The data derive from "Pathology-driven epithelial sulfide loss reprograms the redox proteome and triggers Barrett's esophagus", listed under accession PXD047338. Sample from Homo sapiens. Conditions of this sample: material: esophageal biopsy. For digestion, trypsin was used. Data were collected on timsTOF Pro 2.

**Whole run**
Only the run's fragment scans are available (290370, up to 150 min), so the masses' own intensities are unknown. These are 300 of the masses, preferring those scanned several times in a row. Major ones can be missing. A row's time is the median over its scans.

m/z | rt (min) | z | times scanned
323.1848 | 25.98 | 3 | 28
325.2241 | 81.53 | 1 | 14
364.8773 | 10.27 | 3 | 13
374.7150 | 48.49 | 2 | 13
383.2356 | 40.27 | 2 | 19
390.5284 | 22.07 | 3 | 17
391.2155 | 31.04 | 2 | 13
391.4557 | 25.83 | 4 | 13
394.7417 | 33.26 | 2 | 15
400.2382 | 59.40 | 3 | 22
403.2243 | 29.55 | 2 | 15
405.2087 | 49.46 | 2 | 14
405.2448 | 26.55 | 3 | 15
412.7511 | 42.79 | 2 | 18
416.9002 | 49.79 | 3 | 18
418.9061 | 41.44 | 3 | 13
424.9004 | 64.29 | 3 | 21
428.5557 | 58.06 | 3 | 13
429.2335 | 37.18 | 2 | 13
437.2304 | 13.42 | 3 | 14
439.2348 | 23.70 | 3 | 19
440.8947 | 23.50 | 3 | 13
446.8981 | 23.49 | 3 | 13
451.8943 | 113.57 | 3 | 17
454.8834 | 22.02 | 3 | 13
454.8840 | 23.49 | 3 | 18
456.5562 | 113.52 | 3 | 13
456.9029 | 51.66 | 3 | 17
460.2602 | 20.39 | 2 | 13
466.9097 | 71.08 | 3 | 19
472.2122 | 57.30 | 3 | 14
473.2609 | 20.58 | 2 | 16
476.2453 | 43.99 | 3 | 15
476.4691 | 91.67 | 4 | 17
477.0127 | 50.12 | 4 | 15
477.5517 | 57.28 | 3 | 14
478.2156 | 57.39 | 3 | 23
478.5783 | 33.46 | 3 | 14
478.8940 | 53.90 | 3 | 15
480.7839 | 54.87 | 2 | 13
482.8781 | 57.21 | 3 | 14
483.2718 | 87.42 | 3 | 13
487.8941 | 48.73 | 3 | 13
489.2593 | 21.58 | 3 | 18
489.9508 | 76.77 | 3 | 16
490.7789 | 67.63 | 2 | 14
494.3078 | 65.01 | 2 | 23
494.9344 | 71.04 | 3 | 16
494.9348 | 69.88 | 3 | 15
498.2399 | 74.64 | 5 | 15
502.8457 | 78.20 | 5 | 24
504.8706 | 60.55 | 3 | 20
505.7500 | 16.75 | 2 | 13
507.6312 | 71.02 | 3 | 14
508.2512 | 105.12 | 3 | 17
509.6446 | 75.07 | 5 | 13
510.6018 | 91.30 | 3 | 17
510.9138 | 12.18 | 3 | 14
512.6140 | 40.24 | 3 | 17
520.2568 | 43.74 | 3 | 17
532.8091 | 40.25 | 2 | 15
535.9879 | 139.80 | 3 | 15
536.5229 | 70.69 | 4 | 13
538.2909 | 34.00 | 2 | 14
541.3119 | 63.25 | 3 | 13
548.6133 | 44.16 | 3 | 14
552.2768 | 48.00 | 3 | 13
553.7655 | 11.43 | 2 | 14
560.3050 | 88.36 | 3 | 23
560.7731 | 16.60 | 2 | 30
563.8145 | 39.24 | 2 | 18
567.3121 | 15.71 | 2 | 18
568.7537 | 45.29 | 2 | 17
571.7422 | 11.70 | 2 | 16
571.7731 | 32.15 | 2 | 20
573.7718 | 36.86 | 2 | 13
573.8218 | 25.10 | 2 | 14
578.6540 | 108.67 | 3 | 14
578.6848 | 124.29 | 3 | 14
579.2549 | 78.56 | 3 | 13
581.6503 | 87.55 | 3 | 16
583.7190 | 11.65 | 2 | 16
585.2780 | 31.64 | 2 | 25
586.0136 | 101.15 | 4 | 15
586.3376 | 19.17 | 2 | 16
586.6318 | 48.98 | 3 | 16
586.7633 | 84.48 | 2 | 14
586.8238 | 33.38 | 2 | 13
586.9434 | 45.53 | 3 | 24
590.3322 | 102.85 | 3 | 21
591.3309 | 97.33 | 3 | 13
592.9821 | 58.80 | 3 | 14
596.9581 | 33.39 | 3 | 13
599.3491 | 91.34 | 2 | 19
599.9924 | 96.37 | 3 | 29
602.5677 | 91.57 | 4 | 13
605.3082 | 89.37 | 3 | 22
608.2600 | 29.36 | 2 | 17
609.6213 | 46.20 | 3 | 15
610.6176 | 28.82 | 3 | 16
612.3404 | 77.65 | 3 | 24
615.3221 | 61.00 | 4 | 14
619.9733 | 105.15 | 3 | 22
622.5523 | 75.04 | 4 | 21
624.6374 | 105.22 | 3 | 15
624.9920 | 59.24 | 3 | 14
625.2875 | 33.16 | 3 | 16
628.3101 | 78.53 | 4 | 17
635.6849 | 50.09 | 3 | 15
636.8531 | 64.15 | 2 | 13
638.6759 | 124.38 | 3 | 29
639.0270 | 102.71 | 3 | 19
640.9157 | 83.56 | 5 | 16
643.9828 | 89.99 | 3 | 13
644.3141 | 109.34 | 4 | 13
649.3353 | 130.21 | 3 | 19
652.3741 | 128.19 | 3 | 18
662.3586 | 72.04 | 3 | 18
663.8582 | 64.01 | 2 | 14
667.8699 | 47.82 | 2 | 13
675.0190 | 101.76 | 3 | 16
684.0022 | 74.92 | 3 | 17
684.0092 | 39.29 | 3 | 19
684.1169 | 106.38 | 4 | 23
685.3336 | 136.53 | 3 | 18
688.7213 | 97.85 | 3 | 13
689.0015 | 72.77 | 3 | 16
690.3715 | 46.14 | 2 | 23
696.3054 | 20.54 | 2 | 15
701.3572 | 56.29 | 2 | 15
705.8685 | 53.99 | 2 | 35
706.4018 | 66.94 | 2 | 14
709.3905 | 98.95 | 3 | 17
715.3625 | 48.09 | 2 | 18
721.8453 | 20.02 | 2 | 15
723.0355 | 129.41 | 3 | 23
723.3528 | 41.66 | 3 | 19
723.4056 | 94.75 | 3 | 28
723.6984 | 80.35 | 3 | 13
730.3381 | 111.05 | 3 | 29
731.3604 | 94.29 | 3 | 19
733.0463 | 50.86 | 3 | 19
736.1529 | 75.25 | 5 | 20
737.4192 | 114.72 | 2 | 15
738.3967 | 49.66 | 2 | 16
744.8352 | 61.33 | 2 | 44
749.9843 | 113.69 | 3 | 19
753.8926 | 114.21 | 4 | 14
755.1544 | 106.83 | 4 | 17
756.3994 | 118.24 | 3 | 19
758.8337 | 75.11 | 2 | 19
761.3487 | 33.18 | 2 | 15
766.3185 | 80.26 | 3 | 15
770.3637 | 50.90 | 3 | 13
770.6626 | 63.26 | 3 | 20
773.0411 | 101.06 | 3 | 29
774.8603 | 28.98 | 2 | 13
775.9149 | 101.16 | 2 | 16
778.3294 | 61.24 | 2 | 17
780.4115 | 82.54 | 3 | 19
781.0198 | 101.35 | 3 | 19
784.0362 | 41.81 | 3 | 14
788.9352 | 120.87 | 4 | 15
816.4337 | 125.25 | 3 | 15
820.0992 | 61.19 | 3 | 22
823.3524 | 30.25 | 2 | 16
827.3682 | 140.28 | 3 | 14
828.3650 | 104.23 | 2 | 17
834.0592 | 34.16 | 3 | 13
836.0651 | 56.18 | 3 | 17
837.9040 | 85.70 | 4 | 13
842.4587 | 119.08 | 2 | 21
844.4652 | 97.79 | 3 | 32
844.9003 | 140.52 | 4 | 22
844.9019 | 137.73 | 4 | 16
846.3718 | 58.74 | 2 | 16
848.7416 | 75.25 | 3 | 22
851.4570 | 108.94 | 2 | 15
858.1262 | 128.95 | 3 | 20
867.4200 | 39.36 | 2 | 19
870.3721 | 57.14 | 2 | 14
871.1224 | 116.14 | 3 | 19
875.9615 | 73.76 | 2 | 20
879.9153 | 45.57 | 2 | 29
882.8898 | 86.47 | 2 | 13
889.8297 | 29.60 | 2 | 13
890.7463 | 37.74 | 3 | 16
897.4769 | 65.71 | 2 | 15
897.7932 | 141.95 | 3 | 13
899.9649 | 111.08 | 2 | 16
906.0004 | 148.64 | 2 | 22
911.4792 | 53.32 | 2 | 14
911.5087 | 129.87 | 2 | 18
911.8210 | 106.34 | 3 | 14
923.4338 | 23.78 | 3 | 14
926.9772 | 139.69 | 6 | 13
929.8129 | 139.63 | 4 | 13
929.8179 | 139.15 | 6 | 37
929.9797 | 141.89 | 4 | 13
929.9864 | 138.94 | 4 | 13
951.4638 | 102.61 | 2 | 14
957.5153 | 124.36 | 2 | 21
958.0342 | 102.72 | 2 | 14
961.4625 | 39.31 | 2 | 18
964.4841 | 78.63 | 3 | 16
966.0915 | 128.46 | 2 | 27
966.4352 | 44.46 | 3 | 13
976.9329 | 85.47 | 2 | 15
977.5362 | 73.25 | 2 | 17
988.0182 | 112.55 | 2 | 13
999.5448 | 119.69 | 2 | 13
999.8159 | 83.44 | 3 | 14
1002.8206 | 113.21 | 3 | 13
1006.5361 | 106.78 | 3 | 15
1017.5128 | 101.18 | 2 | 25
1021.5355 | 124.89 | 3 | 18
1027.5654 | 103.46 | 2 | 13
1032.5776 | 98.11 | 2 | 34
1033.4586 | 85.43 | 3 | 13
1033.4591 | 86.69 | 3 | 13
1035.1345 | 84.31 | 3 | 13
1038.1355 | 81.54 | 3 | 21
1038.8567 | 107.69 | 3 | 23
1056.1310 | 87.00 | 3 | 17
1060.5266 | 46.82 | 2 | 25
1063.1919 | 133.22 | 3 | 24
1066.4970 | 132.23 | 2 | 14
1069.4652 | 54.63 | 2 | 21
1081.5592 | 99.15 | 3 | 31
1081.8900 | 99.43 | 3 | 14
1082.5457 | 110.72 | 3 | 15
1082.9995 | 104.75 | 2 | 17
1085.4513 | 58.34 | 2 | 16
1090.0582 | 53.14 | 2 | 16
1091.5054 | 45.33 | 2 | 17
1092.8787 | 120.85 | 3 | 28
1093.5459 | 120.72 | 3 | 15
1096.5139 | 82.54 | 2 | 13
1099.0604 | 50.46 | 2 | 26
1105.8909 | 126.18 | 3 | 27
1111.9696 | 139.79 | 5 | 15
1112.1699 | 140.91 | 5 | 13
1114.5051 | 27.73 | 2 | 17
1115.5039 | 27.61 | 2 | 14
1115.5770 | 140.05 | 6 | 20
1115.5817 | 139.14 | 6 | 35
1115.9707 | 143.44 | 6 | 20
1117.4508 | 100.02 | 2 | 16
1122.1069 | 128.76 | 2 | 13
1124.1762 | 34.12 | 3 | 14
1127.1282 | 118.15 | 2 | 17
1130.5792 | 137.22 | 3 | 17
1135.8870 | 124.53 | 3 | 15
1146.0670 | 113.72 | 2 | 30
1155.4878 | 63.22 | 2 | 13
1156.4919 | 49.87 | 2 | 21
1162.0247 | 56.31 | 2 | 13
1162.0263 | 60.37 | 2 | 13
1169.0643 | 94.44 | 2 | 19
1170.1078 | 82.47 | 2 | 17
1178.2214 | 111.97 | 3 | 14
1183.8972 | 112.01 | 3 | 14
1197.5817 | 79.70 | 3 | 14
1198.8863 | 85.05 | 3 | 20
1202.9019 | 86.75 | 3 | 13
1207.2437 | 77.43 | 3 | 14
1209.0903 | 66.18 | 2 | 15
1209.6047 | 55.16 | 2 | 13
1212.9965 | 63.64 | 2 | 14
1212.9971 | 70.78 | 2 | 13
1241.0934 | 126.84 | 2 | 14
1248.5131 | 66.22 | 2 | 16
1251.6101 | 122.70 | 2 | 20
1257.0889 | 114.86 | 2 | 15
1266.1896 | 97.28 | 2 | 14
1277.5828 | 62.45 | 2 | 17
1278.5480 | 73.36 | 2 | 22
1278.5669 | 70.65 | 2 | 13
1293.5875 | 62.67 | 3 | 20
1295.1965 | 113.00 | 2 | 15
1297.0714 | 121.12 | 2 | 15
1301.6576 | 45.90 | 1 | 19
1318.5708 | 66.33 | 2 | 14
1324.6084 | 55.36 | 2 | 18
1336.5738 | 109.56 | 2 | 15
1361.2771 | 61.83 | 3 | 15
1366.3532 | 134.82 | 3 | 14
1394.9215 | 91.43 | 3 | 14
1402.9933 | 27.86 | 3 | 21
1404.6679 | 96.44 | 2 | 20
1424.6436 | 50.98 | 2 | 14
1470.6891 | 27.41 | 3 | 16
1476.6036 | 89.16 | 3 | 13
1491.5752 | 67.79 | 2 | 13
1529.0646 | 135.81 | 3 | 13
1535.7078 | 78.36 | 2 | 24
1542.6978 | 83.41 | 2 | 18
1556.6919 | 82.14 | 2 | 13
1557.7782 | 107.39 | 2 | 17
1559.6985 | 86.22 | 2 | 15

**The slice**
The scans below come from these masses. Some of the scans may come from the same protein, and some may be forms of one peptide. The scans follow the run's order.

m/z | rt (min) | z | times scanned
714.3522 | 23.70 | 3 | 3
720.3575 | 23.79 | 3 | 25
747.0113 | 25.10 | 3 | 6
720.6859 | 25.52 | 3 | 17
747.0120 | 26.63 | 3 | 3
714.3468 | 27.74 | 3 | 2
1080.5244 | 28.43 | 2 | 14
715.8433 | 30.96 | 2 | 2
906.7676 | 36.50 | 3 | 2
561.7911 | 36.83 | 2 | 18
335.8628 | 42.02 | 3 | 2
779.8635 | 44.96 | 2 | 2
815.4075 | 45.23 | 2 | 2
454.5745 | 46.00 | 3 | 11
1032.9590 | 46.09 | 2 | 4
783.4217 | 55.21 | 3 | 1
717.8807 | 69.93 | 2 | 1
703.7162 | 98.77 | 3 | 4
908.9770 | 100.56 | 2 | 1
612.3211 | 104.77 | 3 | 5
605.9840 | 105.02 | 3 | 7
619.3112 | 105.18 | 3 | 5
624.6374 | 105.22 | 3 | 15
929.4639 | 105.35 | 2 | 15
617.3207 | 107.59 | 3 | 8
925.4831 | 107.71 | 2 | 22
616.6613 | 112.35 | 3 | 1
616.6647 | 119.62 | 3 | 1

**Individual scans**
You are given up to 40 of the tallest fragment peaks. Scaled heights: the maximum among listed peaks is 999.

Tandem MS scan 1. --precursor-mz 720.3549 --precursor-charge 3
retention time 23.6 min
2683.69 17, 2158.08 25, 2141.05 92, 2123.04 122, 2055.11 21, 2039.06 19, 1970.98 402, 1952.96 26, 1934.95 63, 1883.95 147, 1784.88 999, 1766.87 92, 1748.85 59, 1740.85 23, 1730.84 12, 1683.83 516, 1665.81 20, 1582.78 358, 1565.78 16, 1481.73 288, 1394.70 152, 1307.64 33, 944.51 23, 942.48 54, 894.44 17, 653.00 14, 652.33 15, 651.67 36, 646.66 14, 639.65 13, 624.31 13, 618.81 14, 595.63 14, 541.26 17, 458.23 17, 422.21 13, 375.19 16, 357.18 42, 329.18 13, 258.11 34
Peak identities: 1784.88 = y18, 1683.83 = y17, 1970.98 = y20, 1582.78 = y16, 1481.73 = y15, 1394.70 = y14, 1883.95 = y19, 1766.87 = y18-H2O, 942.48 = y19(2+), 357.18 = b4-H2O, 258.11 = b3-H2O, 1307.64 = y13, 1952.96 = y20-H2O, 1665.81 = y17-H2O, 458.23 = b5-H2O, 375.19 = b4, 1565.78 = y16-NH3, 618.81 = y12(2+)
Candidate: STSVTTTSSASVTTTSNASGRR
Reliability: 0.90
Protein: Keratin, type I cytoskeletal 13 (KRT13, P13646) (or a close relative), a common contaminant

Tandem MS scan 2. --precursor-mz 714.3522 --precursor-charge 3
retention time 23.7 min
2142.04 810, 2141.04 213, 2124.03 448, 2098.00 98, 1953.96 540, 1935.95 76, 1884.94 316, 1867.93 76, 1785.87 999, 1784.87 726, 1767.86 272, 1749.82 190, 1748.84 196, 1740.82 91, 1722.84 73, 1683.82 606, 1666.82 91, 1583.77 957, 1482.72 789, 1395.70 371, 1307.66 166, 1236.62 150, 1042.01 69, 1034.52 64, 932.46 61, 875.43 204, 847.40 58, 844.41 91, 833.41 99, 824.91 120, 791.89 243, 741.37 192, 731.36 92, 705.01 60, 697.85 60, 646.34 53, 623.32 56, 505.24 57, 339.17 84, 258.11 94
Peak identities: 791.89 = y16(2+), 2141.04 = prec, 875.43 = y18-NH3(2+), 1748.84 = y18-H2O, 741.37 = y15(2+), 1749.82 = y18-NH3, 1307.66 = y13, 1236.62 = y12, 824.91 = y17-NH3(2+), 833.41 = y17(2+), 258.11 = b3-H2O, 1935.95 = y20-NH3, 932.46 = y9-NH3, 697.85 = y14(2+)
Candidate: STSVTT(-18.01)TSSASVTTTSNASGRR
Reliability: 0.20
Other contenders: ST(-18.01)SVTTTSSASVTTTSNASGRR - 0.05; S(-18.01)TSVTTTSSASVTTTSNASGRR - 0.05; other - 0.70
Protein: Keratin, type I cytoskeletal 13 (KRT13, P13646) (or a close relative), a common contaminant, if the peptide is right

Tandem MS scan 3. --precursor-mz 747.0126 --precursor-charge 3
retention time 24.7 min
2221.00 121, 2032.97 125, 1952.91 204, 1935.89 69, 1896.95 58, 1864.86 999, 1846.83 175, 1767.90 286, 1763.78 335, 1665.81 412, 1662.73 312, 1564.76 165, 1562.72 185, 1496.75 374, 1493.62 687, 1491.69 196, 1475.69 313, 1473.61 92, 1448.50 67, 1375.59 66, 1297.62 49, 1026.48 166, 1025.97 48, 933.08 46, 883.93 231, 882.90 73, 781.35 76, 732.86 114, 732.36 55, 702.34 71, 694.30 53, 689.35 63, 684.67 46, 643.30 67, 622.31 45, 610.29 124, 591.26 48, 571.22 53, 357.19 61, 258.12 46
Peak identities: 1665.81 = y17-H3PO4, 1763.78 = y17, 1662.73 = y16, 883.93 = y18-H3PO4(2+), 1846.83 = y18-H2O, 1564.76 = y16-H3PO4, 781.35 = y15(2+), 732.36 = y15-H3PO4(2+), 1025.97 = y20(2+)
Candidate: STSVTTTSSASVTTTSNAS(+79.97)GRR
Reliability: 0.10
Other contenders: STSVTTTSSASVTTTS(+79.97)NASGRR - 0.10; STSVTTTS(+79.97)SASVTTTSNASGRR - 0.10; STSVTTTSSAS(+79.97)VTTTSNASGRR - 0.05; other - 0.65
Protein: Keratin, type I cytoskeletal 13 (KRT13, P13646) (or a close relative), a common contaminant, if the peptide is right

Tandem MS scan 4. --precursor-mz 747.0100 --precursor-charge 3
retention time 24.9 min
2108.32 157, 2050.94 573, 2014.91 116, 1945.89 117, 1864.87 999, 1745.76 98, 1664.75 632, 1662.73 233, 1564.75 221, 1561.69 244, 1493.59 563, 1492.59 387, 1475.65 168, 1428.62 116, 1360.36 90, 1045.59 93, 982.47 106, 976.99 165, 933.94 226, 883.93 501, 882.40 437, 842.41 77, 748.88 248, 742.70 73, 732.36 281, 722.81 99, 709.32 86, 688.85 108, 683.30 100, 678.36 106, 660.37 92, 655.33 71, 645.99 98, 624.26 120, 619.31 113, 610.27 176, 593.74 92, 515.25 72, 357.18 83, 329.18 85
Peak identities: 1864.87 = y18, 2050.94 = y20, 883.93 = y18-H3PO4(2+), 882.40 = y17(2+), 732.36 = y15-H3PO4(2+), 1561.69 = y15, 1662.73 = y16, 1564.75 = y16-H3PO4, 976.99 = y20-H3PO4(2+), 1945.89 = y19-H2O, 688.85 = y14-H3PO4(2+), 982.47 = y19(2+), 1745.76 = y17-H2O, 357.18 = b4-H2O
Candidate: STSVTTTSSASVTTTSNAS(+79.97)GRR
Reliability: 0.20
Other contenders: STSVTTTSSASVTTTS(+79.97)NASGRR - 0.20; STSVTTTSS(+79.97)ASVTTTSNASGRR - 0.10; STSVTTTSSAS(+79.97)VTTTSNASGRR - 0.10; other - 0.40
Protein: Keratin, type I cytoskeletal 13 (KRT13, P13646) (or a close relative), a common contaminant, if the peptide is right

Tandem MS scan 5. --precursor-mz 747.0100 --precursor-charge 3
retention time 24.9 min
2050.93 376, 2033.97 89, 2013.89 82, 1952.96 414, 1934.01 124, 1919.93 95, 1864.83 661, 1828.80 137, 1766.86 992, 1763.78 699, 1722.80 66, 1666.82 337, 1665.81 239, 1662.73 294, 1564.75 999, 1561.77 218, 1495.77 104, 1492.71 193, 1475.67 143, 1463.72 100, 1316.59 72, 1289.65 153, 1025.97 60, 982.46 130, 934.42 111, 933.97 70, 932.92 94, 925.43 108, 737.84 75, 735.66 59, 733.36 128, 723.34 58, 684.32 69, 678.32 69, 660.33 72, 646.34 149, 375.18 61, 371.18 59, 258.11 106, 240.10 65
Peak identities: 1564.75 = y16-H3PO4, 1766.86 = y18-H3PO4, 1763.78 = y17, 1864.83 = y18, 1952.96 = y20-H3PO4, 2050.93 = y20, 1666.82 = y17-H3PO4 13C, 1662.73 = y16, 1665.81 = y17-H3PO4, 1289.65 = y13-H3PO4, 982.46 = y19(2+), 258.11 = b3-H2O, 1463.72 = y15-H3PO4, 932.92 = y18(2+), 737.84 = y14(2+), 1316.59 = y12, 678.32 = b7, 684.32 = y20(3+), 375.18 = b4, 1025.97 = y20(2+)
Candidate: STSVTTTSSASVTTTSNAS(+79.97)GRR
Reliability: 0.20
Other contenders: STSVTTTSSASVTTTS(+79.97)NASGRR - 0.20; STSVTTTSSAS(+79.97)VTTTSNASGRR - 0.15; STSVTTTSSASVTTT(+79.97)SNASGRR - 0.10; other - 0.35
Protein: Keratin, type I cytoskeletal 13 (KRT13, P13646) (or a close relative), a common contaminant, if the peptide is right

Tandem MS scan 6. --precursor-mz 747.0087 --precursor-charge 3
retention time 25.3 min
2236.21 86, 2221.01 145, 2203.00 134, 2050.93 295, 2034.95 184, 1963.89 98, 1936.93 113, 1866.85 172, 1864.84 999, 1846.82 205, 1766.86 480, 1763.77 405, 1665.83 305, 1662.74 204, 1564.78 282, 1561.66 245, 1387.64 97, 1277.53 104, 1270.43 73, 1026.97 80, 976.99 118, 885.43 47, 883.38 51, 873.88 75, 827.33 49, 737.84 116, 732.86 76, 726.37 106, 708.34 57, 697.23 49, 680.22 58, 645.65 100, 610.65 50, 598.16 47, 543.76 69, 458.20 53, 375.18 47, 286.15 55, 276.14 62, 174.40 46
Peak identities: 1864.84 = y18, 1766.86 = y18-H3PO4, 1763.77 = y17, 1665.83 = y17-H3PO4, 2050.93 = y20, 1564.78 = y16-H3PO4, 1846.82 = y18-H2O, 1662.74 = y16, 976.99 = y20-H3PO4(2+), 737.84 = y14(2+), 1963.89 = y19, 1387.64 = y13, 873.88 = y17-NH3(2+), 375.18 = b4
Candidate: STSVTTTSSASVTTTSNAS(+79.97)GRR
Reliability: 0.10
Other contenders: STSVTTTSSASVTTTS(+79.97)NASGRR - 0.10; STSVTTTSSAS(+79.97)VTTTSNASGRR - 0.10; STSVTTTSS(+79.97)ASVTTTSNASGRR - 0.05; other - 0.65
Protein: Keratin, type I cytoskeletal 13 (KRT13, P13646) (or a close relative), a common contaminant, if the peptide is right

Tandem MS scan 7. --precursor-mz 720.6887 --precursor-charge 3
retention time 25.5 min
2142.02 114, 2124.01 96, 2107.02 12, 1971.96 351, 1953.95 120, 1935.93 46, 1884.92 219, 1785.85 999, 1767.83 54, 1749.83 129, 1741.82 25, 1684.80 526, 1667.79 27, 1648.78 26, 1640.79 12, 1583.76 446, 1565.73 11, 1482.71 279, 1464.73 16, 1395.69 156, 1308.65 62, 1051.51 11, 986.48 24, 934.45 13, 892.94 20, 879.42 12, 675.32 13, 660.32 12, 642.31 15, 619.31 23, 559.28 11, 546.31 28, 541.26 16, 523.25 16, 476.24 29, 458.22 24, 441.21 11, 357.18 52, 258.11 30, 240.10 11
Against scan 1, this peptide measures about 1.00 Da heavier. Shifted by that mass, divided by the ion's charge: that scan's y12(2+) to 619.31, y13 to 1308.65, y14 to 1395.69, y15 to 1482.71, y16 to 1583.76.
Peak identities: 1785.85 = y18, 1684.80 = y17, 1583.76 = y16, 1971.96 = y20, 1482.71 = y15, 1884.92 = y19, 1395.69 = y14, 1953.95 = y20-H2O, 1308.65 = y13, 1767.83 = y18-H2O, 357.18 = b4-H2O, 258.11 = b3-H2O, 476.24 = b5, 546.31 = y5, 458.22 = b5-H2O, 986.48 = y20(2+), 619.31 = y12(2+), 934.45 = y19-NH3(2+), 660.32 = b7-H2O, 1051.51 = y10, 559.28 = b6-H2O
Candidate: STSVTTTSSASVTTTSN(+0.98)ASGRR
Reliability: 0.90
Protein: Keratin, type I cytoskeletal 13 (KRT13, P13646) (or a close relative), a common contaminant

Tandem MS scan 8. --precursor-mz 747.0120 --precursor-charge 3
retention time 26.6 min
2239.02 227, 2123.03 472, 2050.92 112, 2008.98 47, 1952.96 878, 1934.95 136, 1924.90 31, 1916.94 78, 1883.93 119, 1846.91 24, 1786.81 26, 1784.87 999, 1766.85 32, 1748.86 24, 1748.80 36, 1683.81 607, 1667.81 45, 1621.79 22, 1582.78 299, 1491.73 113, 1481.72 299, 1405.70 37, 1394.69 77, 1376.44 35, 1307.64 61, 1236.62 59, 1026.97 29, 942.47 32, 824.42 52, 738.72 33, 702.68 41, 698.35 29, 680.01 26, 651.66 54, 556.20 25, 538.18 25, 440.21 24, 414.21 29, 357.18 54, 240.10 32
Against scan 1, this peptide measures about 79.97 Da heavier. Recurring here: scan 1's y13, y14, y15, y16, y17, y18, y19 and y19(2+).
Peak identities: 1784.87 = y18, 1952.96 = y20-H2O, 1683.81 = y17, 1582.78 = y16, 1481.72 = y15, 2239.02 = prec, 1883.93 = y19, 1394.69 = y14, 1307.64 = y13, 1236.62 = y12, 357.18 = b4-H3PO4, 942.47 = y19(2+), 1766.85 = y18-H2O, 538.18 = b5-H2O, 556.20 = b5
Candidate: S(+79.97)TSVTTTSSASVTTTSNASGRR
Reliability: 0.60
Other contenders: ST(+79.97)SVTTTSSASVTTTSNASGRR - 0.15; STS(+79.97)VTTTSSASVTTTSNASGRR - 0.15
Protein: Keratin, type I cytoskeletal 13 (KRT13, P13646) (or a close relative), a common contaminant

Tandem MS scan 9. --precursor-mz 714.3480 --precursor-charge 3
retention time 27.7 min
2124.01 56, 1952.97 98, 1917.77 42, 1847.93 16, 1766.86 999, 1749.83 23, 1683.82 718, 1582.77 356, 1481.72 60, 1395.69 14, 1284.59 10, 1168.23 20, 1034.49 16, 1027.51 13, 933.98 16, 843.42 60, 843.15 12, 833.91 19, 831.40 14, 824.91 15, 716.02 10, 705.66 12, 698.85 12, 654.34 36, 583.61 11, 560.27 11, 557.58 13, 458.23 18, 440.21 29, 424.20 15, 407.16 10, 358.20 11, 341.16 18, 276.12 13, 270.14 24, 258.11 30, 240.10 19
Peak identities: 1766.86 = y18, 1683.82 = y17, 1582.77 = y16, 1952.97 = y20, 654.34 = y13(2+), 258.11 = b3-H2O, 440.21 = b5-H2O, 270.14 = int(SVT(-18.01)), 1749.83 = y18-NH3, 833.91 = y17-NH3(2+), 458.23 = b5, 1847.93 = y19-H2O, 831.40 = y8-NH3, 1027.51 = y21(2+), 276.12 = b3
Candidate: STSVT(-18.01)TTSSASVTTTSNASGRR
Reliability: 0.25
Other contenders: other - 0.75
Protein: Keratin, type I cytoskeletal 13 (KRT13, P13646) (or a close relative), a common contaminant, if the peptide is right

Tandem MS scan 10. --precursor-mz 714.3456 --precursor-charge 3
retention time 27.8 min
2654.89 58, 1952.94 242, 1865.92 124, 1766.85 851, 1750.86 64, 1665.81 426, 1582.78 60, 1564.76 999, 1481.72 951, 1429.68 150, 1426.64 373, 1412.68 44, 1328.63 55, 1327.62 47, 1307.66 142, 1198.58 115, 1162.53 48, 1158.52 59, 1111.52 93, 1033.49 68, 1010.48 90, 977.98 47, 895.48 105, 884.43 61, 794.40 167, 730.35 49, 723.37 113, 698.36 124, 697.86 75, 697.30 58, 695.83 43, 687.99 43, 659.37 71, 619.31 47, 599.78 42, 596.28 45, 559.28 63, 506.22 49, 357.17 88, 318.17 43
Peak identities: 1564.76 = y16-H2O, 1481.72 = b16, 1766.85 = y18, 1665.81 = y17, 1952.94 = y20, 1307.66 = y13, 1865.92 = y19, 698.36 = y14(2+) 13C, 357.17 = b4-H2O, 697.86 = y14(2+), 1033.49 = y10-NH3, 559.28 = b6, 1582.78 = y16, 730.35 = y7-NH3
Candidate: STSVTT(-18.01)TSSASVTTTSNASGRR
Reliability: 0.10
Other contenders: STSVTTT(-18.01)SSASVTTTSNASGRR - 0.10; STSVT(-18.01)TTSSASVTTTSNASGRR - 0.10; other - 0.70
Protein: Keratin, type I cytoskeletal 13 (KRT13, P13646) (or a close relative), a common contaminant, if the peptide is right

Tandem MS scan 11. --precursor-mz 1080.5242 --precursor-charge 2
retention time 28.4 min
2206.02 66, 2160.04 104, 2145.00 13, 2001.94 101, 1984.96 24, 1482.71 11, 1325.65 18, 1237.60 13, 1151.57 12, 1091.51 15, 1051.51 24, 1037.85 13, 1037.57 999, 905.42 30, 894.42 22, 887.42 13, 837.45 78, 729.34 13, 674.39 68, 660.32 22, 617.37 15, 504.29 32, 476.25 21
Peak identities: 2160.04 = prec, 905.42 = b10-H2O, 1051.51 = y10, 660.32 = b7-H2O, 476.25 = y4, 1091.51 = b12-H2O, 1237.60 = y12, 1482.71 = y15
Candidate: STSVTTTSSASVTTTSNASGR(+0.98)R
Reliability: 0.30
Other contenders: other - 0.70
Protein: Keratin, type I cytoskeletal 13 (KRT13, P13646) (or a close relative), a common contaminant, if the peptide is right

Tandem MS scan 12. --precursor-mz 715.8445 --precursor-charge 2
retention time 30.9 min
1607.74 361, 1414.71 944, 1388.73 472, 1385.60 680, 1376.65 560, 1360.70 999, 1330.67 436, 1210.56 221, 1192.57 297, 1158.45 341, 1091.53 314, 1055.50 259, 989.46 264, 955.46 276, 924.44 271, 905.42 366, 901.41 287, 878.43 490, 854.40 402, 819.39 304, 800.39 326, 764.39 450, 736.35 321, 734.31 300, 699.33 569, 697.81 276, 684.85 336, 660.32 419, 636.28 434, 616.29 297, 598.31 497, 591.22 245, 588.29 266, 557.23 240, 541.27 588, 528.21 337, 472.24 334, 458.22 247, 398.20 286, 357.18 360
Peak identities: 660.32 = b7-H2O, 854.40 = y9, 905.42 = b10-H2O, 357.18 = b4-H2O, 1091.53 = b12-H2O, 1192.57 = b13-H2O, 955.46 = y10, 458.22 = b5-H2O, 1210.56 = b13
Candidate: STSVTTTSSASVTTT
Reliability: 0.60
Other contenders: other - 0.40
Protein: Keratin, type I cytoskeletal 13 (KRT13, P13646) (or a close relative), a common contaminant, if the peptide is right

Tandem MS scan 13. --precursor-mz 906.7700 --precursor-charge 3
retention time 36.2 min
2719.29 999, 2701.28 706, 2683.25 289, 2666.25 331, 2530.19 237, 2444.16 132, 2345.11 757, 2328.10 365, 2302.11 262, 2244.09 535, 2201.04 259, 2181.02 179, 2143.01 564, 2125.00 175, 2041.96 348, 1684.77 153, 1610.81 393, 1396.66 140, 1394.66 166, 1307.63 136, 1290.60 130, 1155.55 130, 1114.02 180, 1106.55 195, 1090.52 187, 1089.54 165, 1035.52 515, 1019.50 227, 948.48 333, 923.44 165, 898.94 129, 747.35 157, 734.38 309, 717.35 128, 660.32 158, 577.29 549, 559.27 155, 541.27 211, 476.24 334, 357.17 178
Peak identities: 577.29 = b6, 476.24 = b5, 2530.19 = y25, 357.17 = b4-H2O, 2125.00 = b22-NH3, 1394.66 = b15-H2O, 923.44 = b10, 660.32 = b7-H2O, 747.35 = b8-H2O, 559.27 = b6-H2O, 1307.63 = y26-NH3(2+)
Candidate: STSVTTTSSASVTTTSN(+0.98)ASGRRTSDVR
Reliability: 0.20
Other contenders: STSVTTTSSASVTTTSNASGRR(+0.98)TSDVR - 0.15; other - 0.65
Protein: Keratin, type I cytoskeletal 13 (KRT13, P13646) (or a close relative), a common contaminant, if the peptide is right

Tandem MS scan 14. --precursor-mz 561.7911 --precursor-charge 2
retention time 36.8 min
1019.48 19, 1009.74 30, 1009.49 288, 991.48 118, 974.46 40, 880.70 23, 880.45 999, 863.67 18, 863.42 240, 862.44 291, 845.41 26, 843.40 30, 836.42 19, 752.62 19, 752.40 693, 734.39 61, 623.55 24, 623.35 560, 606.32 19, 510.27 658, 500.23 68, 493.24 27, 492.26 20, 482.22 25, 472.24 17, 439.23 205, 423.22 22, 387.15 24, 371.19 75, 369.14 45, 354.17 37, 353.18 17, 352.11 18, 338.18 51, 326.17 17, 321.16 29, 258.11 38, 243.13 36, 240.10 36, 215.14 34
Peak identities: 880.45 = y7, 752.40 = y6, 510.27 = y4, 623.35 = y5, 862.44 = y7-H2O, 1009.49 = y8, 863.42 = y7-NH3, 439.23 = y3, 991.48 = y8-H2O, 371.19 = b3, 500.23 = b4, 734.39 = y6-H2O, 338.18 = y2, 369.14 = int(EQE-H2O), 258.11 = int(EQ), 354.17 = b3-NH3, 240.10 = int(EQ-H2O), 243.13 = b2, 215.14 = a2, 321.16 = y2-NH3, 493.24 = y4-NH3, 482.22 = b4-H2O, 387.15 = int(EQE), 492.26 = y4-H2O, 606.32 = y5-NH3, 472.24 = a4, 353.18 = b3-H2O
Candidate: LEQEIATYR
Reliability: 0.99
Protein: Keratin, type I cytoskeletal 13 (KRT13, P13646) (or a close relative), a common contaminant

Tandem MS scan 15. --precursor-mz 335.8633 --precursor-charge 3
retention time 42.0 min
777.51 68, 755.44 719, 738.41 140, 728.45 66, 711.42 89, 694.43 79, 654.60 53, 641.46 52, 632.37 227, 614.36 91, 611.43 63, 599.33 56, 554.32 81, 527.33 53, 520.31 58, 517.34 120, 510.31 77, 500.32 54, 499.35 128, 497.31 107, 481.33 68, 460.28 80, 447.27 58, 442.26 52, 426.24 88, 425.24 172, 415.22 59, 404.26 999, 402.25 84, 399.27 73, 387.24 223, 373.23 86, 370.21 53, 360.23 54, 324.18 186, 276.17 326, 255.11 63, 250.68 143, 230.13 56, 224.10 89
Peak identities: 404.26 = y3, 276.17 = y2, 632.37 = y5, 387.24 = y3-NH3, 517.34 = y4, 614.36 = y5-H2O, 373.23 = y6(2+), 500.32 = y4-NH3
Candidate: M(+15.99)LLDIKTR
Reliability: 0.99
Protein: Keratin, type I cytoskeletal 13 (KRT13, P13646) (or a close relative), a common contaminant

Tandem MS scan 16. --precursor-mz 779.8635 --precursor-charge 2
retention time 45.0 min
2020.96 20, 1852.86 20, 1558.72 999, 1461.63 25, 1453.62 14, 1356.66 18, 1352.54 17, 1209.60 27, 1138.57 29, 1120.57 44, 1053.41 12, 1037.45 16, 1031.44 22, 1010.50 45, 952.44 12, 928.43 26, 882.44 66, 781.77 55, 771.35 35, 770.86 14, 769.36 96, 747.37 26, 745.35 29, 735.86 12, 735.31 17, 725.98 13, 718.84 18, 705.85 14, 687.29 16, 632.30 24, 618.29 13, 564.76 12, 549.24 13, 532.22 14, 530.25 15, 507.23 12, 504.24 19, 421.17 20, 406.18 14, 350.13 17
Peak identities: 1558.72 = prec, 769.36 = y6, 882.44 = y7, 1010.50 = y8, 771.35 = prec-NH3(2+), 1138.57 = y9, 1209.60 = y10, 632.30 = y5, 421.17 = b4, 504.24 = y4, 1356.66 = y11, 350.13 = b3, 770.86 = prec-H2O(2+), 549.24 = b5
Candidate: DSFAQQLHQEAER
Reliability: 0.99
Protein: Protein FAM83H (FAM83H, Q6ZRV2)

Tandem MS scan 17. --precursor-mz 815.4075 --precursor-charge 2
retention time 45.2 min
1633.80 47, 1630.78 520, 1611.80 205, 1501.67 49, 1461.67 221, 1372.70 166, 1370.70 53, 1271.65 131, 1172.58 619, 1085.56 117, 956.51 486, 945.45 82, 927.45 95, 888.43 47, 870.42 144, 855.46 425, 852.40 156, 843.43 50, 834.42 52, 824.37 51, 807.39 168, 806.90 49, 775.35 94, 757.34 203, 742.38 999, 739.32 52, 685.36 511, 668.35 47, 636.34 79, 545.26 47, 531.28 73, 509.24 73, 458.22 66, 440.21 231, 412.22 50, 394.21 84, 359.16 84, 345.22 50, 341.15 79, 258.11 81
Peak identities: 742.38 = y8, 1172.58 = y12, 685.36 = y7, 956.51 = y10, 855.46 = y9, 440.21 = b4-H2O, 757.34 = b7-H2O, 1372.70 = y14, 870.42 = b8-H2O, 1271.65 = y13, 1085.56 = y11, 927.45 = b9-H2O, 775.35 = b7, 359.16 = b3, 945.45 = b9, 258.11 = b2, 341.15 = b3-H2O, 531.28 = y5, 458.22 = b4, 345.22 = y3, 806.90 = prec-NH3(2+), 545.26 = b5, 888.43 = b8
Candidate: EQTVSETLGPGGEAVR
Reliability: 0.99
Protein: Protein FAM83H (FAM83H, Q6ZRV2)

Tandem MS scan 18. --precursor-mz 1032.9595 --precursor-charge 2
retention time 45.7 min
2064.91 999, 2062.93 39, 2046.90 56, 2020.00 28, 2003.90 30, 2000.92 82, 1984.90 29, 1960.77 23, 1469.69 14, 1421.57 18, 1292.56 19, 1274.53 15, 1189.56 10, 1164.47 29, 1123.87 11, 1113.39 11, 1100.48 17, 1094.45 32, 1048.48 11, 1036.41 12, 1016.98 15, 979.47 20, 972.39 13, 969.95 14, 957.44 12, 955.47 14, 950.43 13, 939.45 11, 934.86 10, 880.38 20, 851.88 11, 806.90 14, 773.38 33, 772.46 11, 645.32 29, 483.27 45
Peak identities: 2064.91 = prec, 483.27 = y5, 773.38 = b7, 645.32 = b6, 1164.47 = y12, 1274.53 = y13-H2O, 1036.41 = y10, 851.88 = y17-NH3(2+)
Candidate: TPM(+15.99)SVLQQAGGSM(+31.99)MDGPGPR
Reliability: 0.20
Other contenders: TPM(+15.99)SVLQQAGGSMM(+31.99)DGPGPR - 0.15; other - 0.65
Protein: Serine/arginine repetitive matrix protein 2 (SRRM2, Q9UQ35), if the peptide is right

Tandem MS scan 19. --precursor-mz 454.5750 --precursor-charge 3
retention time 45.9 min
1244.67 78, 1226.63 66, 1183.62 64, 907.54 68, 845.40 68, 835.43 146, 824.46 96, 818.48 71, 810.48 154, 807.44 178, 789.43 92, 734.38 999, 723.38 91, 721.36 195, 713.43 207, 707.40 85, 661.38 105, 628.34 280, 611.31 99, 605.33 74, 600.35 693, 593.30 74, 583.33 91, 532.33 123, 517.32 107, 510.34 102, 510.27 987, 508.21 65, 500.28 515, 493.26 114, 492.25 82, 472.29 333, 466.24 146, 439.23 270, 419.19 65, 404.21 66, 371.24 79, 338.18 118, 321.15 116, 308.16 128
Compared with scan 14, this peptide measures about 239.14 Da heavier. The peaks in common include that scan's y2, y3 and y4.
Peak identities: 734.38 = y6, 510.27 = y4, 600.35 = a5, 500.28 = b4, 472.29 = a4, 628.34 = b5, 439.23 = y3, 721.36 = b6-H2O, 835.43 = b7-NH3, 338.18 = y2, 321.15 = y2-NH3, 611.31 = b5-NH3, 492.25 = y4-H2O, 371.24 = b3
Candidate: TRLEQE(-18.01)IATYR
Reliability: 0.85
Other contenders: other - 0.15
Protein: Keratin, type I cytoskeletal 13 (KRT13, P13646) (or a close relative), a common contaminant

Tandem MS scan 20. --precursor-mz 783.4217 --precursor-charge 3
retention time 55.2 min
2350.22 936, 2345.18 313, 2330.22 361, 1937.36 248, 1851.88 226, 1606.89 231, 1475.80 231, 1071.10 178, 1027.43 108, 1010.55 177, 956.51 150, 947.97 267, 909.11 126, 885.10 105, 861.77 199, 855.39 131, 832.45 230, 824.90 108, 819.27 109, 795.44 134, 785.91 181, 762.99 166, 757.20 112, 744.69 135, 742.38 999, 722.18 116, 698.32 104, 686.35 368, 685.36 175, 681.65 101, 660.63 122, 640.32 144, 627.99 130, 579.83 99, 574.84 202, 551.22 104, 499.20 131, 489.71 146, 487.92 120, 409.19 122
Compared with scan 17, the neutral mass is about 718.44 Da heavier. Recurring here: that scan's y7, y8 and y10. Moved by the same mass: scan 17's b8 to 1606.89 (b14 here).
Peak identities: 742.38 = y8, 947.97 = y18(2+), 1475.80 = b13-H2O, 1606.89 = b14, 832.45 = b15(2+), 685.36 = y7, 956.51 = y10, 795.44 = b14-NH3(2+), 579.83 = b10-H2O(2+)
Candidate: VQLLHKEQTVSETLGPGGEAVR
Reliability: 0.60
Other contenders: other - 0.40
Protein: Protein FAM83H (FAM83H, Q6ZRV2), if the peptide is right

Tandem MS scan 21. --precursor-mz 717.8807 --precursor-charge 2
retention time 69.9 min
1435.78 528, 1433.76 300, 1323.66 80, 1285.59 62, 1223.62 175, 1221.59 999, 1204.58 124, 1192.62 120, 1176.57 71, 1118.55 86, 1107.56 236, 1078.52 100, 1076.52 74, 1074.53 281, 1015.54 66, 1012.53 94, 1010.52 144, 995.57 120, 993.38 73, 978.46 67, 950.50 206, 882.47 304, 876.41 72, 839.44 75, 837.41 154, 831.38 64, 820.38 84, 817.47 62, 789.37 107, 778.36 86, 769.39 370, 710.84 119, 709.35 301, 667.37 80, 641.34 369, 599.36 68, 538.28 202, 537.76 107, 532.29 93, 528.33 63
Peak identities: 709.35 = y6, 950.50 = y8, 837.41 = y7, 1192.62 = y10, 820.38 = y7-NH3, 1015.54 = y9-CH4SO
Candidate: LEIELQSQLSM(+15.99)K
Reliability: 0.85
Other contenders: other - 0.15
Protein: Keratin, type I cytoskeletal 13 (KRT13, P13646) (or a close relative), a common contaminant

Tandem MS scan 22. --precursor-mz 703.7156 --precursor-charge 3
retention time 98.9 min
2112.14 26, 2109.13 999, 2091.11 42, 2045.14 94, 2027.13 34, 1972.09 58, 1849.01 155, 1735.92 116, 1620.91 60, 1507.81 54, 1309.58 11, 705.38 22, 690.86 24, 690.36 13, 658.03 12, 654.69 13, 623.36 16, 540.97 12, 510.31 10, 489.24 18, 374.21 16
Relative to scan 15, the neutral mass is about 1103.56 Da heavier. Moved by the same mass: that scan's y3 to 1507.81 (y12 here), y4 to 1620.91 (y13 here), y5 to 1735.92 (y14 here).
Peak identities: 2109.13 = prec, 1849.01 = y15, 1735.92 = y14, 1620.91 = y13, 1507.81 = y12, 489.24 = b4, 623.36 = y5, 374.21 = b3, 690.36 = y11(2+)
Candidate: M(+15.99)LLDIKTRLEQEIATYR
Reliability: 0.90
Protein: Keratin, type I cytoskeletal 13 (KRT13, P13646) (or a close relative), a common contaminant

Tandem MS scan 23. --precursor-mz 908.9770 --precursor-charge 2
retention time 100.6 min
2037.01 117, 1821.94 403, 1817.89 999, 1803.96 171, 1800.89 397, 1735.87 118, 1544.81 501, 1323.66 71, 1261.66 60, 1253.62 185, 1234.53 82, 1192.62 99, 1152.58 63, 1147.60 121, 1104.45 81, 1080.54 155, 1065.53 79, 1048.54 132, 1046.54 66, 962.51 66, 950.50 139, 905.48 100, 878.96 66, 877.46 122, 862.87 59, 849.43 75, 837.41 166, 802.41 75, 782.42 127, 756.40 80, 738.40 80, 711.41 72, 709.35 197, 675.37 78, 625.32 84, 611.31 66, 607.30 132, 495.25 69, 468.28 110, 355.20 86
Peak identities: 709.35 = y6, 837.41 = y7, 950.50 = y8, 607.30 = b6-H2O, 1192.62 = y10, 625.32 = b6, 738.40 = b7, 849.43 = b8-H2O, 1323.66 = b12, 962.51 = b9-H2O
Candidate: TLQ(-17.03)GLEIELQSQLSM(+15.99)K
Reliability: 0.20
Other contenders: TIQ(-17.03)GLEIELQSQLSM(+15.99)K - 0.20; other - 0.60
Protein: Keratin, type I cytoskeletal 13 (KRT13, P13646) (or a close relative), a common contaminant, if the peptide is right

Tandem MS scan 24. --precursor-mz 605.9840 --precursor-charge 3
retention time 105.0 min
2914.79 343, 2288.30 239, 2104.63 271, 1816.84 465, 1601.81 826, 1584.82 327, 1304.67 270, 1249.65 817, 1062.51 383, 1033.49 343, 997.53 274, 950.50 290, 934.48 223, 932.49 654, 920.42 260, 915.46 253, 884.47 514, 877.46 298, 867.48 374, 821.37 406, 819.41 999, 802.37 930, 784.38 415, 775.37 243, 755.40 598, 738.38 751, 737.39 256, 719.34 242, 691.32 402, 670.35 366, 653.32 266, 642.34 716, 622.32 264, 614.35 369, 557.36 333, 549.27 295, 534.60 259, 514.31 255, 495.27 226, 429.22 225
Peak identities: 819.41 = y7, 802.37 = y7-NH3, 1601.81 = y14, 642.34 = b6, 932.49 = y8, 755.40 = y7-CH4SO, 884.47 = b8, 614.35 = a6, 1584.82 = y14-NH3, 997.53 = y9-CH4SO, 1304.67 = b12-H2O, 622.32 = y5, 737.39 = y13(2+), 915.46 = y8-NH3
Candidate: TLQGLEIELQS(-18.01)QLSM(+15.99)K
Reliability: 0.20
Other contenders: TIQGLEIELQS(-18.01)QLSM(+15.99)K - 0.20; other - 0.60
Protein: Keratin, type I cytoskeletal 13 (KRT13, P13646) (or a close relative), a common contaminant, if the peptide is right

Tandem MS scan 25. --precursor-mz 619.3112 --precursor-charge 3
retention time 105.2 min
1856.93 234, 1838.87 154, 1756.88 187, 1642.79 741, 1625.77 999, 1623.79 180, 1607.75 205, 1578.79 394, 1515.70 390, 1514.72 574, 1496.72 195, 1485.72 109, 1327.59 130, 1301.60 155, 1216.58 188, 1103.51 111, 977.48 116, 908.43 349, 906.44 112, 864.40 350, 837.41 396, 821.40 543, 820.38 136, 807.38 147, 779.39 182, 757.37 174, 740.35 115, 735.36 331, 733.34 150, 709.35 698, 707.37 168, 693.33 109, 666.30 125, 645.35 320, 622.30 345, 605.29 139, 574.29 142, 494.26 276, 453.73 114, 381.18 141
Peak identities: 709.35 = y6, 821.40 = y14(2+), 837.41 = y7, 645.35 = y6-CH4SO, 494.26 = y4, 1496.72 = y13-NH3, 1623.79 = y14-H2O, 757.37 = y13(2+), 381.18 = y3, 605.29 = y5-NH3, 820.38 = y7-NH3, 906.44 = b8
Candidate: TLQGLEIELQSQLSM(+15.99)K and a sodium ion in place of a proton (+21.982 Da), position not fixed by the fragments
Reliability: 0.20
Other contenders: TIQGLEIELQSQLSM(+15.99)K plus a sodium ion in place of a proton (+21.982 Da), site not determined - 0.20; other - 0.60
Protein: Keratin, type I cytoskeletal 13 (KRT13, P13646) (or a close relative), a common contaminant, if the peptide is right

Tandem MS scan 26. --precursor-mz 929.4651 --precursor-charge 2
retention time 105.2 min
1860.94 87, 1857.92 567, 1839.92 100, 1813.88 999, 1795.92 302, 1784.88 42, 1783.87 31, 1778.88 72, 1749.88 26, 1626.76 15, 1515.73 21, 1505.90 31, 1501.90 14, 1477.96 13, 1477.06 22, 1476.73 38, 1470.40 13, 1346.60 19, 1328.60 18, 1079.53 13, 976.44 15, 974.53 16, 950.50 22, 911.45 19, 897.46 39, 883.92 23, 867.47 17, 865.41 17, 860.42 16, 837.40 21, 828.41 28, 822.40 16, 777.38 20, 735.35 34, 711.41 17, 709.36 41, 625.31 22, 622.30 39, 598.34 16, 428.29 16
Peak identities: 1857.92 = prec, 709.36 = y6, 625.31 = b6-NH3, 950.50 = y8, 1515.73 = y13, 837.40 = y7, 1328.60 = y11-NH3, 822.40 = y14(2+), 1626.76 = y14-NH3
Candidate: TLQGLEIELQSQLSM(+15.99)K with an aluminium ion in place of three protons (+23.958 Da); the site is not settled
Reliability: 0.20
Other contenders: TIQGLEIELQSQLSM(+15.99)K, carrying an aluminium ion in place of three protons (+23.958 Da) at an undetermined site - 0.20; other - 0.60
Protein: Keratin, type I cytoskeletal 13 (KRT13, P13646) (or a close relative), a common contaminant, if the peptide is right

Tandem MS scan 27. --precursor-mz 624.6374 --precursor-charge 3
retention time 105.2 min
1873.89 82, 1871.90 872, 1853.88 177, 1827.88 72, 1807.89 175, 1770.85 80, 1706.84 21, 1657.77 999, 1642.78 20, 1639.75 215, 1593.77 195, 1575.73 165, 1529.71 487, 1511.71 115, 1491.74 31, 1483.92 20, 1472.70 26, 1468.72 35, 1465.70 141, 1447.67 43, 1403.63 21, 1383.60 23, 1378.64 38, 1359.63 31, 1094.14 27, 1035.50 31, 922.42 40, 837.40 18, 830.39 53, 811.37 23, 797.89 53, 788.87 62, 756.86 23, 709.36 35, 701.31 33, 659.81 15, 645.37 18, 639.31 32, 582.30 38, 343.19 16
Peak identities: 1657.77 = y14, 1871.90 = prec, 1529.71 = y13, 1639.75 = y14-H2O, 1593.77 = y14-CH4SO, 1511.71 = y13-H2O, 1770.85 = y15, 922.42 = b8, 1378.64 = b12, 709.36 = y6, 1491.74 = b13, 1035.50 = b9, 1359.63 = y11, 1472.70 = y12, 756.86 = y13-NH3(2+), 837.40 = y7, 343.19 = b3
Candidate: TLQGLEIELQSQLSM(+15.99)K with a calcium ion in place of two protons (+37.947 Da); the site is not settled
Reliability: 0.45
Other contenders: TIQGLEIELQSQLSM(+15.99)K + a calcium ion in place of two protons (+37.947 Da) (site open) - 0.45
Protein: Keratin, type I cytoskeletal 13 (KRT13, P13646) (or a close relative), a common contaminant

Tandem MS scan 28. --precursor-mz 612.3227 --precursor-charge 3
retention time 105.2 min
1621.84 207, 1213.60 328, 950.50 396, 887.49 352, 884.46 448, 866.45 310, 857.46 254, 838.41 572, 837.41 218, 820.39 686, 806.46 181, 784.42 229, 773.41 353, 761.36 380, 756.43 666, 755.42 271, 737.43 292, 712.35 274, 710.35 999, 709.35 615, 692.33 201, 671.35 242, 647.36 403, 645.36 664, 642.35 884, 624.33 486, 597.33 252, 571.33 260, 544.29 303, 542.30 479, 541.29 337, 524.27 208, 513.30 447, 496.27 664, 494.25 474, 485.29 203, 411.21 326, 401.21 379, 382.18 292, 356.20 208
Peak identities: 710.35 = y6 13C, 642.35 = b6, 820.39 = y7-NH3, 756.43 = b7 13C, 496.27 = b5-NH3, 645.36 = y6-CH4SO, 709.35 = y6, 838.41 = y7 13C, 624.33 = b6-H2O, 884.46 = b8, 513.30 = b5, 950.50 = y8, 866.45 = b8-H2O, 737.43 = b7-H2O, 755.42 = b7, 837.41 = y7, 692.33 = y6-NH3
Candidate: TLQGLEIELQSQLSM(+15.99)K with an M+1 precursor
Reliability: 0.85
Other contenders: other - 0.15
Protein: Keratin, type I cytoskeletal 13 (KRT13, P13646) (or a close relative), a common contaminant

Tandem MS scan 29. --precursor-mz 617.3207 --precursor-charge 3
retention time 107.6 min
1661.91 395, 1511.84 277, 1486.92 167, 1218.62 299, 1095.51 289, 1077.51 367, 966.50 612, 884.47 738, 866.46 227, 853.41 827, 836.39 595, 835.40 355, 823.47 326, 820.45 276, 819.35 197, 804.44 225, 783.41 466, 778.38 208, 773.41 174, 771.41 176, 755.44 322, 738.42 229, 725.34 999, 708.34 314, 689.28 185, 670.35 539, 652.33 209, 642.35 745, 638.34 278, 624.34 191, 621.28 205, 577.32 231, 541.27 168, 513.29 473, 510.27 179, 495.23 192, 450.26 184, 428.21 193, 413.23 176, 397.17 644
Peak identities: 725.34 = y6, 853.41 = y7, 642.35 = b6, 884.47 = b8, 397.17 = y3, 966.50 = y8, 836.39 = y7-NH3, 1077.51 = y9-H2O, 835.40 = y7-H2O, 755.44 = b7, 866.46 = b8-H2O, 621.28 = y5-NH3, 428.21 = int(QGLE), 624.34 = b6-H2O
Candidate: TLQGLEIELQSQLSM(+31.99)K
Reliability: 0.20
Other contenders: TIQGLEIELQSQLSM(+31.99)K - 0.20; other - 0.60
Protein: Keratin, type I cytoskeletal 13 (KRT13, P13646) (or a close relative), a common contaminant, if the peptide is right

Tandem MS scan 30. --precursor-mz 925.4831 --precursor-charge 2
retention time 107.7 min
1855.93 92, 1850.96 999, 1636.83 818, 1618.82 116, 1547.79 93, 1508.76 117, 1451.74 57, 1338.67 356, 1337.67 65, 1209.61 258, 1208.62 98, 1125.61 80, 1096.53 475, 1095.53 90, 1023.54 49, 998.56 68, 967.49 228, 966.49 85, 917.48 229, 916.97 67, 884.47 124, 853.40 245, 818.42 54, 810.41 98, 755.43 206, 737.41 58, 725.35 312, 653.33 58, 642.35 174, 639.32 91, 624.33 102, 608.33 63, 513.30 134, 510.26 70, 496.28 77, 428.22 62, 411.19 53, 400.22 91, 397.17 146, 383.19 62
Peak identities: 725.35 = y6, 853.40 = y7, 755.43 = b7, 642.35 = b6, 397.17 = y3, 513.30 = b5, 884.47 = b8, 1618.82 = y14-NH3, 624.33 = b6-H2O, 1208.62 = y10, 400.22 = b4, 1095.53 = y9, 966.49 = y8, 1125.61 = b10, 496.28 = b5-NH3, 510.26 = y4, 916.97 = prec-NH3(2+), 1337.67 = y11, 383.19 = b4-NH3, 737.41 = b7-H2O, 818.42 = y14(2+)
Candidate: TLQGLEIELQSQLSM(+31.99)K
Reliability: 0.45
Other contenders: TIQGLEIELQSQLSM(+31.99)K - 0.45
Protein: Keratin, type I cytoskeletal 13 (KRT13, P13646) (or a close relative), a common contaminant

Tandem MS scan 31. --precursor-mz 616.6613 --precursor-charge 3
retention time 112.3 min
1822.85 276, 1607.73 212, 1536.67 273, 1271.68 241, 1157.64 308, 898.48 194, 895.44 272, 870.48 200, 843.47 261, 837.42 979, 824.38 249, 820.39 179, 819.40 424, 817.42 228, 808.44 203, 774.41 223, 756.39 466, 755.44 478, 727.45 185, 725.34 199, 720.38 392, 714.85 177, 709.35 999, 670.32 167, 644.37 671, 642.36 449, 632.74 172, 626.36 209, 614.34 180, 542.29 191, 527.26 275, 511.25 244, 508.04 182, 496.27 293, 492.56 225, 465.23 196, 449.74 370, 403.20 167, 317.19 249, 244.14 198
Peak identities: 709.35 = y6, 837.42 = y7, 755.44 = b7, 642.36 = b6, 819.40 = y7-H2O, 496.27 = b5-NH3, 1271.68 = y11-CH4SO, 817.42 = y14(2+), 898.48 = b8, 820.39 = y7-NH3
Candidate: TLQGLEIE(+14.02)LQSQLSM(+15.99)K
Reliability: 0.20
Other contenders: TIQGLEIE(+14.02)LQSQLSM(+15.99)K - 0.20; other - 0.60
Protein: Keratin, type I cytoskeletal 13 (KRT13, P13646) (or a close relative), a common contaminant, if the peptide is right

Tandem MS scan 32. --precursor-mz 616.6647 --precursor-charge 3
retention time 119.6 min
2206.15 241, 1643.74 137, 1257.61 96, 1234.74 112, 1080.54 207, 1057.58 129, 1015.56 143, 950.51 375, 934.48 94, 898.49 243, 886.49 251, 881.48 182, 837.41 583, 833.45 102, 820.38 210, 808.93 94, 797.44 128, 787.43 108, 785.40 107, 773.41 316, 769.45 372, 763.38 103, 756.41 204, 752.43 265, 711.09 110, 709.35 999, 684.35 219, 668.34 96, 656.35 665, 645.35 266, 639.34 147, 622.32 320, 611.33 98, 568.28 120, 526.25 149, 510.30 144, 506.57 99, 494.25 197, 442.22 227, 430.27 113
Peak identities: 709.35 = y6, 656.35 = b6, 837.41 = y7, 769.45 = b7, 622.32 = y5, 773.41 = y7-CH4SO, 645.35 = y6-CH4SO, 752.43 = b7-NH3, 886.49 = y8-CH4SO, 898.49 = b8, 820.38 = y7-NH3, 639.34 = b6-NH3, 668.34 = y11(2+)
Candidate: TLQGLE(+14.02)IELQSQLSM(+15.99)K
Reliability: 0.20
Other contenders: TIQGLE(+14.02)IELQSQLSM(+15.99)K - 0.20; other - 0.60
Protein: Keratin, type I cytoskeletal 13 (KRT13, P13646) (or a close relative), a common contaminant, if the peptide is right

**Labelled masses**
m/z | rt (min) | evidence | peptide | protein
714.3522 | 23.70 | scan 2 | STSVTT(-18.01)TSSASVTTTSNASGRR (only a guess) | KRT13 (or a close relative), a contaminant, if the peptide is right
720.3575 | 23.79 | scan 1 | STSVTTTSSASVTTTSNASGRR | KRT13 (or a close relative), a contaminant
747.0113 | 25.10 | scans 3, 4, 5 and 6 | STSVTTTSSASVTTTSNAS(+79.97)GRR (only a guess) | KRT13 (or a close relative), a contaminant, if the peptide is right
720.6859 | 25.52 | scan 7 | STSVTTTSSASVTTTSN(+0.98)ASGRR | KRT13 (or a close relative), a contaminant
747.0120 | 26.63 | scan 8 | S(+79.97)TSVTTTSSASVTTTSNASGRR (site uncertain) | KRT13 (or a close relative), a contaminant
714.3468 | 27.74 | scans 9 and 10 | STSVT(-18.01)TTSSASVTTTSNASGRR (only a guess) | KRT13 (or a close relative), a contaminant, if the peptide is right
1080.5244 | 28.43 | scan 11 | STSVTTTSSASVTTTSNASGR(+0.98)R (only a guess) | KRT13 (or a close relative), a contaminant, if the peptide is right
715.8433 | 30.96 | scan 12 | STSVTTTSSASVTTT (uncertain) | KRT13 (or a close relative), a contaminant, if the peptide is right
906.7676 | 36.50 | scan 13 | STSVTTTSSASVTTTSN(+0.98)ASGRRTSDVR (only a guess) | KRT13 (or a close relative), a contaminant, if the peptide is right
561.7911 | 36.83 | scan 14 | LEQEIATYR | KRT13 (or a close relative), a contaminant
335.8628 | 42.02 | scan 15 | M(+15.99)LLDIKTR | KRT13 (or a close relative), a contaminant
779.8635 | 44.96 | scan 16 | DSFAQQLHQEAER | FAM83H
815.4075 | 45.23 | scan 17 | EQTVSETLGPGGEAVR | FAM83H
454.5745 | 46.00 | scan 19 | TRLEQE(-18.01)IATYR | KRT13 (or a close relative), a contaminant
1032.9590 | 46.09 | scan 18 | TPM(+15.99)SVLQQAGGSM(+31.99)MDGPGPR (only a guess) | SRRM2, if the peptide is right
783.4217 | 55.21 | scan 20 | VQLLHKEQTVSETLGPGGEAVR (uncertain) | FAM83H, if the peptide is right
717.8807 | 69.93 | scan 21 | LEIELQSQLSM(+15.99)K | KRT13 (or a close relative), a contaminant
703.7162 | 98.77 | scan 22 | M(+15.99)LLDIKTRLEQEIATYR | KRT13 (or a close relative), a contaminant
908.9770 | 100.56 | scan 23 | TLQ(-17.03)GLEIELQSQLSM(+15.99)K (only a guess) | KRT13 (or a close relative), a contaminant, if the peptide is right
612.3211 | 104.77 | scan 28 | TLQGLEIELQSQLSM(+15.99)K with an M+1 precursor | KRT13 (or a close relative), a contaminant
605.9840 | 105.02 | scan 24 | TLQGLEIELQS(-18.01)QLSM(+15.99)K (only a guess) | KRT13 (or a close relative), a contaminant, if the peptide is right
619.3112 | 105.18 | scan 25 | TLQGLEIELQSQLSM(+15.99)K with a sodium ion in place of a proton (+21.982 Da) (unlocalised) (only a guess) | KRT13 (or a close relative), a contaminant, if the peptide is right
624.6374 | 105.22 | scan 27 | TLQGLEIELQSQLSM(+15.99)K with a calcium ion in place of two protons (+37.947 Da); the site is not settled (I or L uncertain) | KRT13 (or a close relative), a contaminant
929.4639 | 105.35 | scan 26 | TLQGLEIELQSQLSM(+15.99)K with an aluminium ion in place of three protons (+23.958 Da); the site is not settled (only a guess) | KRT13 (or a close relative), a contaminant, if the peptide is right
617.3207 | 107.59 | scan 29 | TLQGLEIELQSQLSM(+31.99)K (only a guess) | KRT13 (or a close relative), a contaminant, if the peptide is right
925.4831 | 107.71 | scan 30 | TLQGLEIELQSQLSM(+31.99)K (I or L uncertain) | KRT13 (or a close relative), a contaminant
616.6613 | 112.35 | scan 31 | TLQGLEIE(+14.02)LQSQLSM(+15.99)K (only a guess) | KRT13 (or a close relative), a contaminant, if the peptide is right
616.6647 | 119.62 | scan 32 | TLQGLE(+14.02)IELQSQLSM(+15.99)K (only a guess) | KRT13 (or a close relative), a contaminant, if the peptide is right

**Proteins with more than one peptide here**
- Scans 1, 7, 8, 14, 15, 19, 21, 22, 27, 28 and 30: 7 peptides of Keratin, type I cytoskeletal 13 (KRT13, P13646), a common contaminant. These scans cover residues 327-342, 390-406 and 430-451 of its 458 residues. 6 of the peptides could also come from a close relative. Scans 2, 3, 4, 5, 6, 9, 10, 11, 12, 13, 23, 24, 25, 26, 29, 31 and 32 may belong here too.
- Scans 16 and 17: 2 peptides of Protein FAM83H (FAM83H, Q6ZRV2). These scans cover residues 712-727 and 795-807 of its 1179 residues. Scan 20 may belong here too.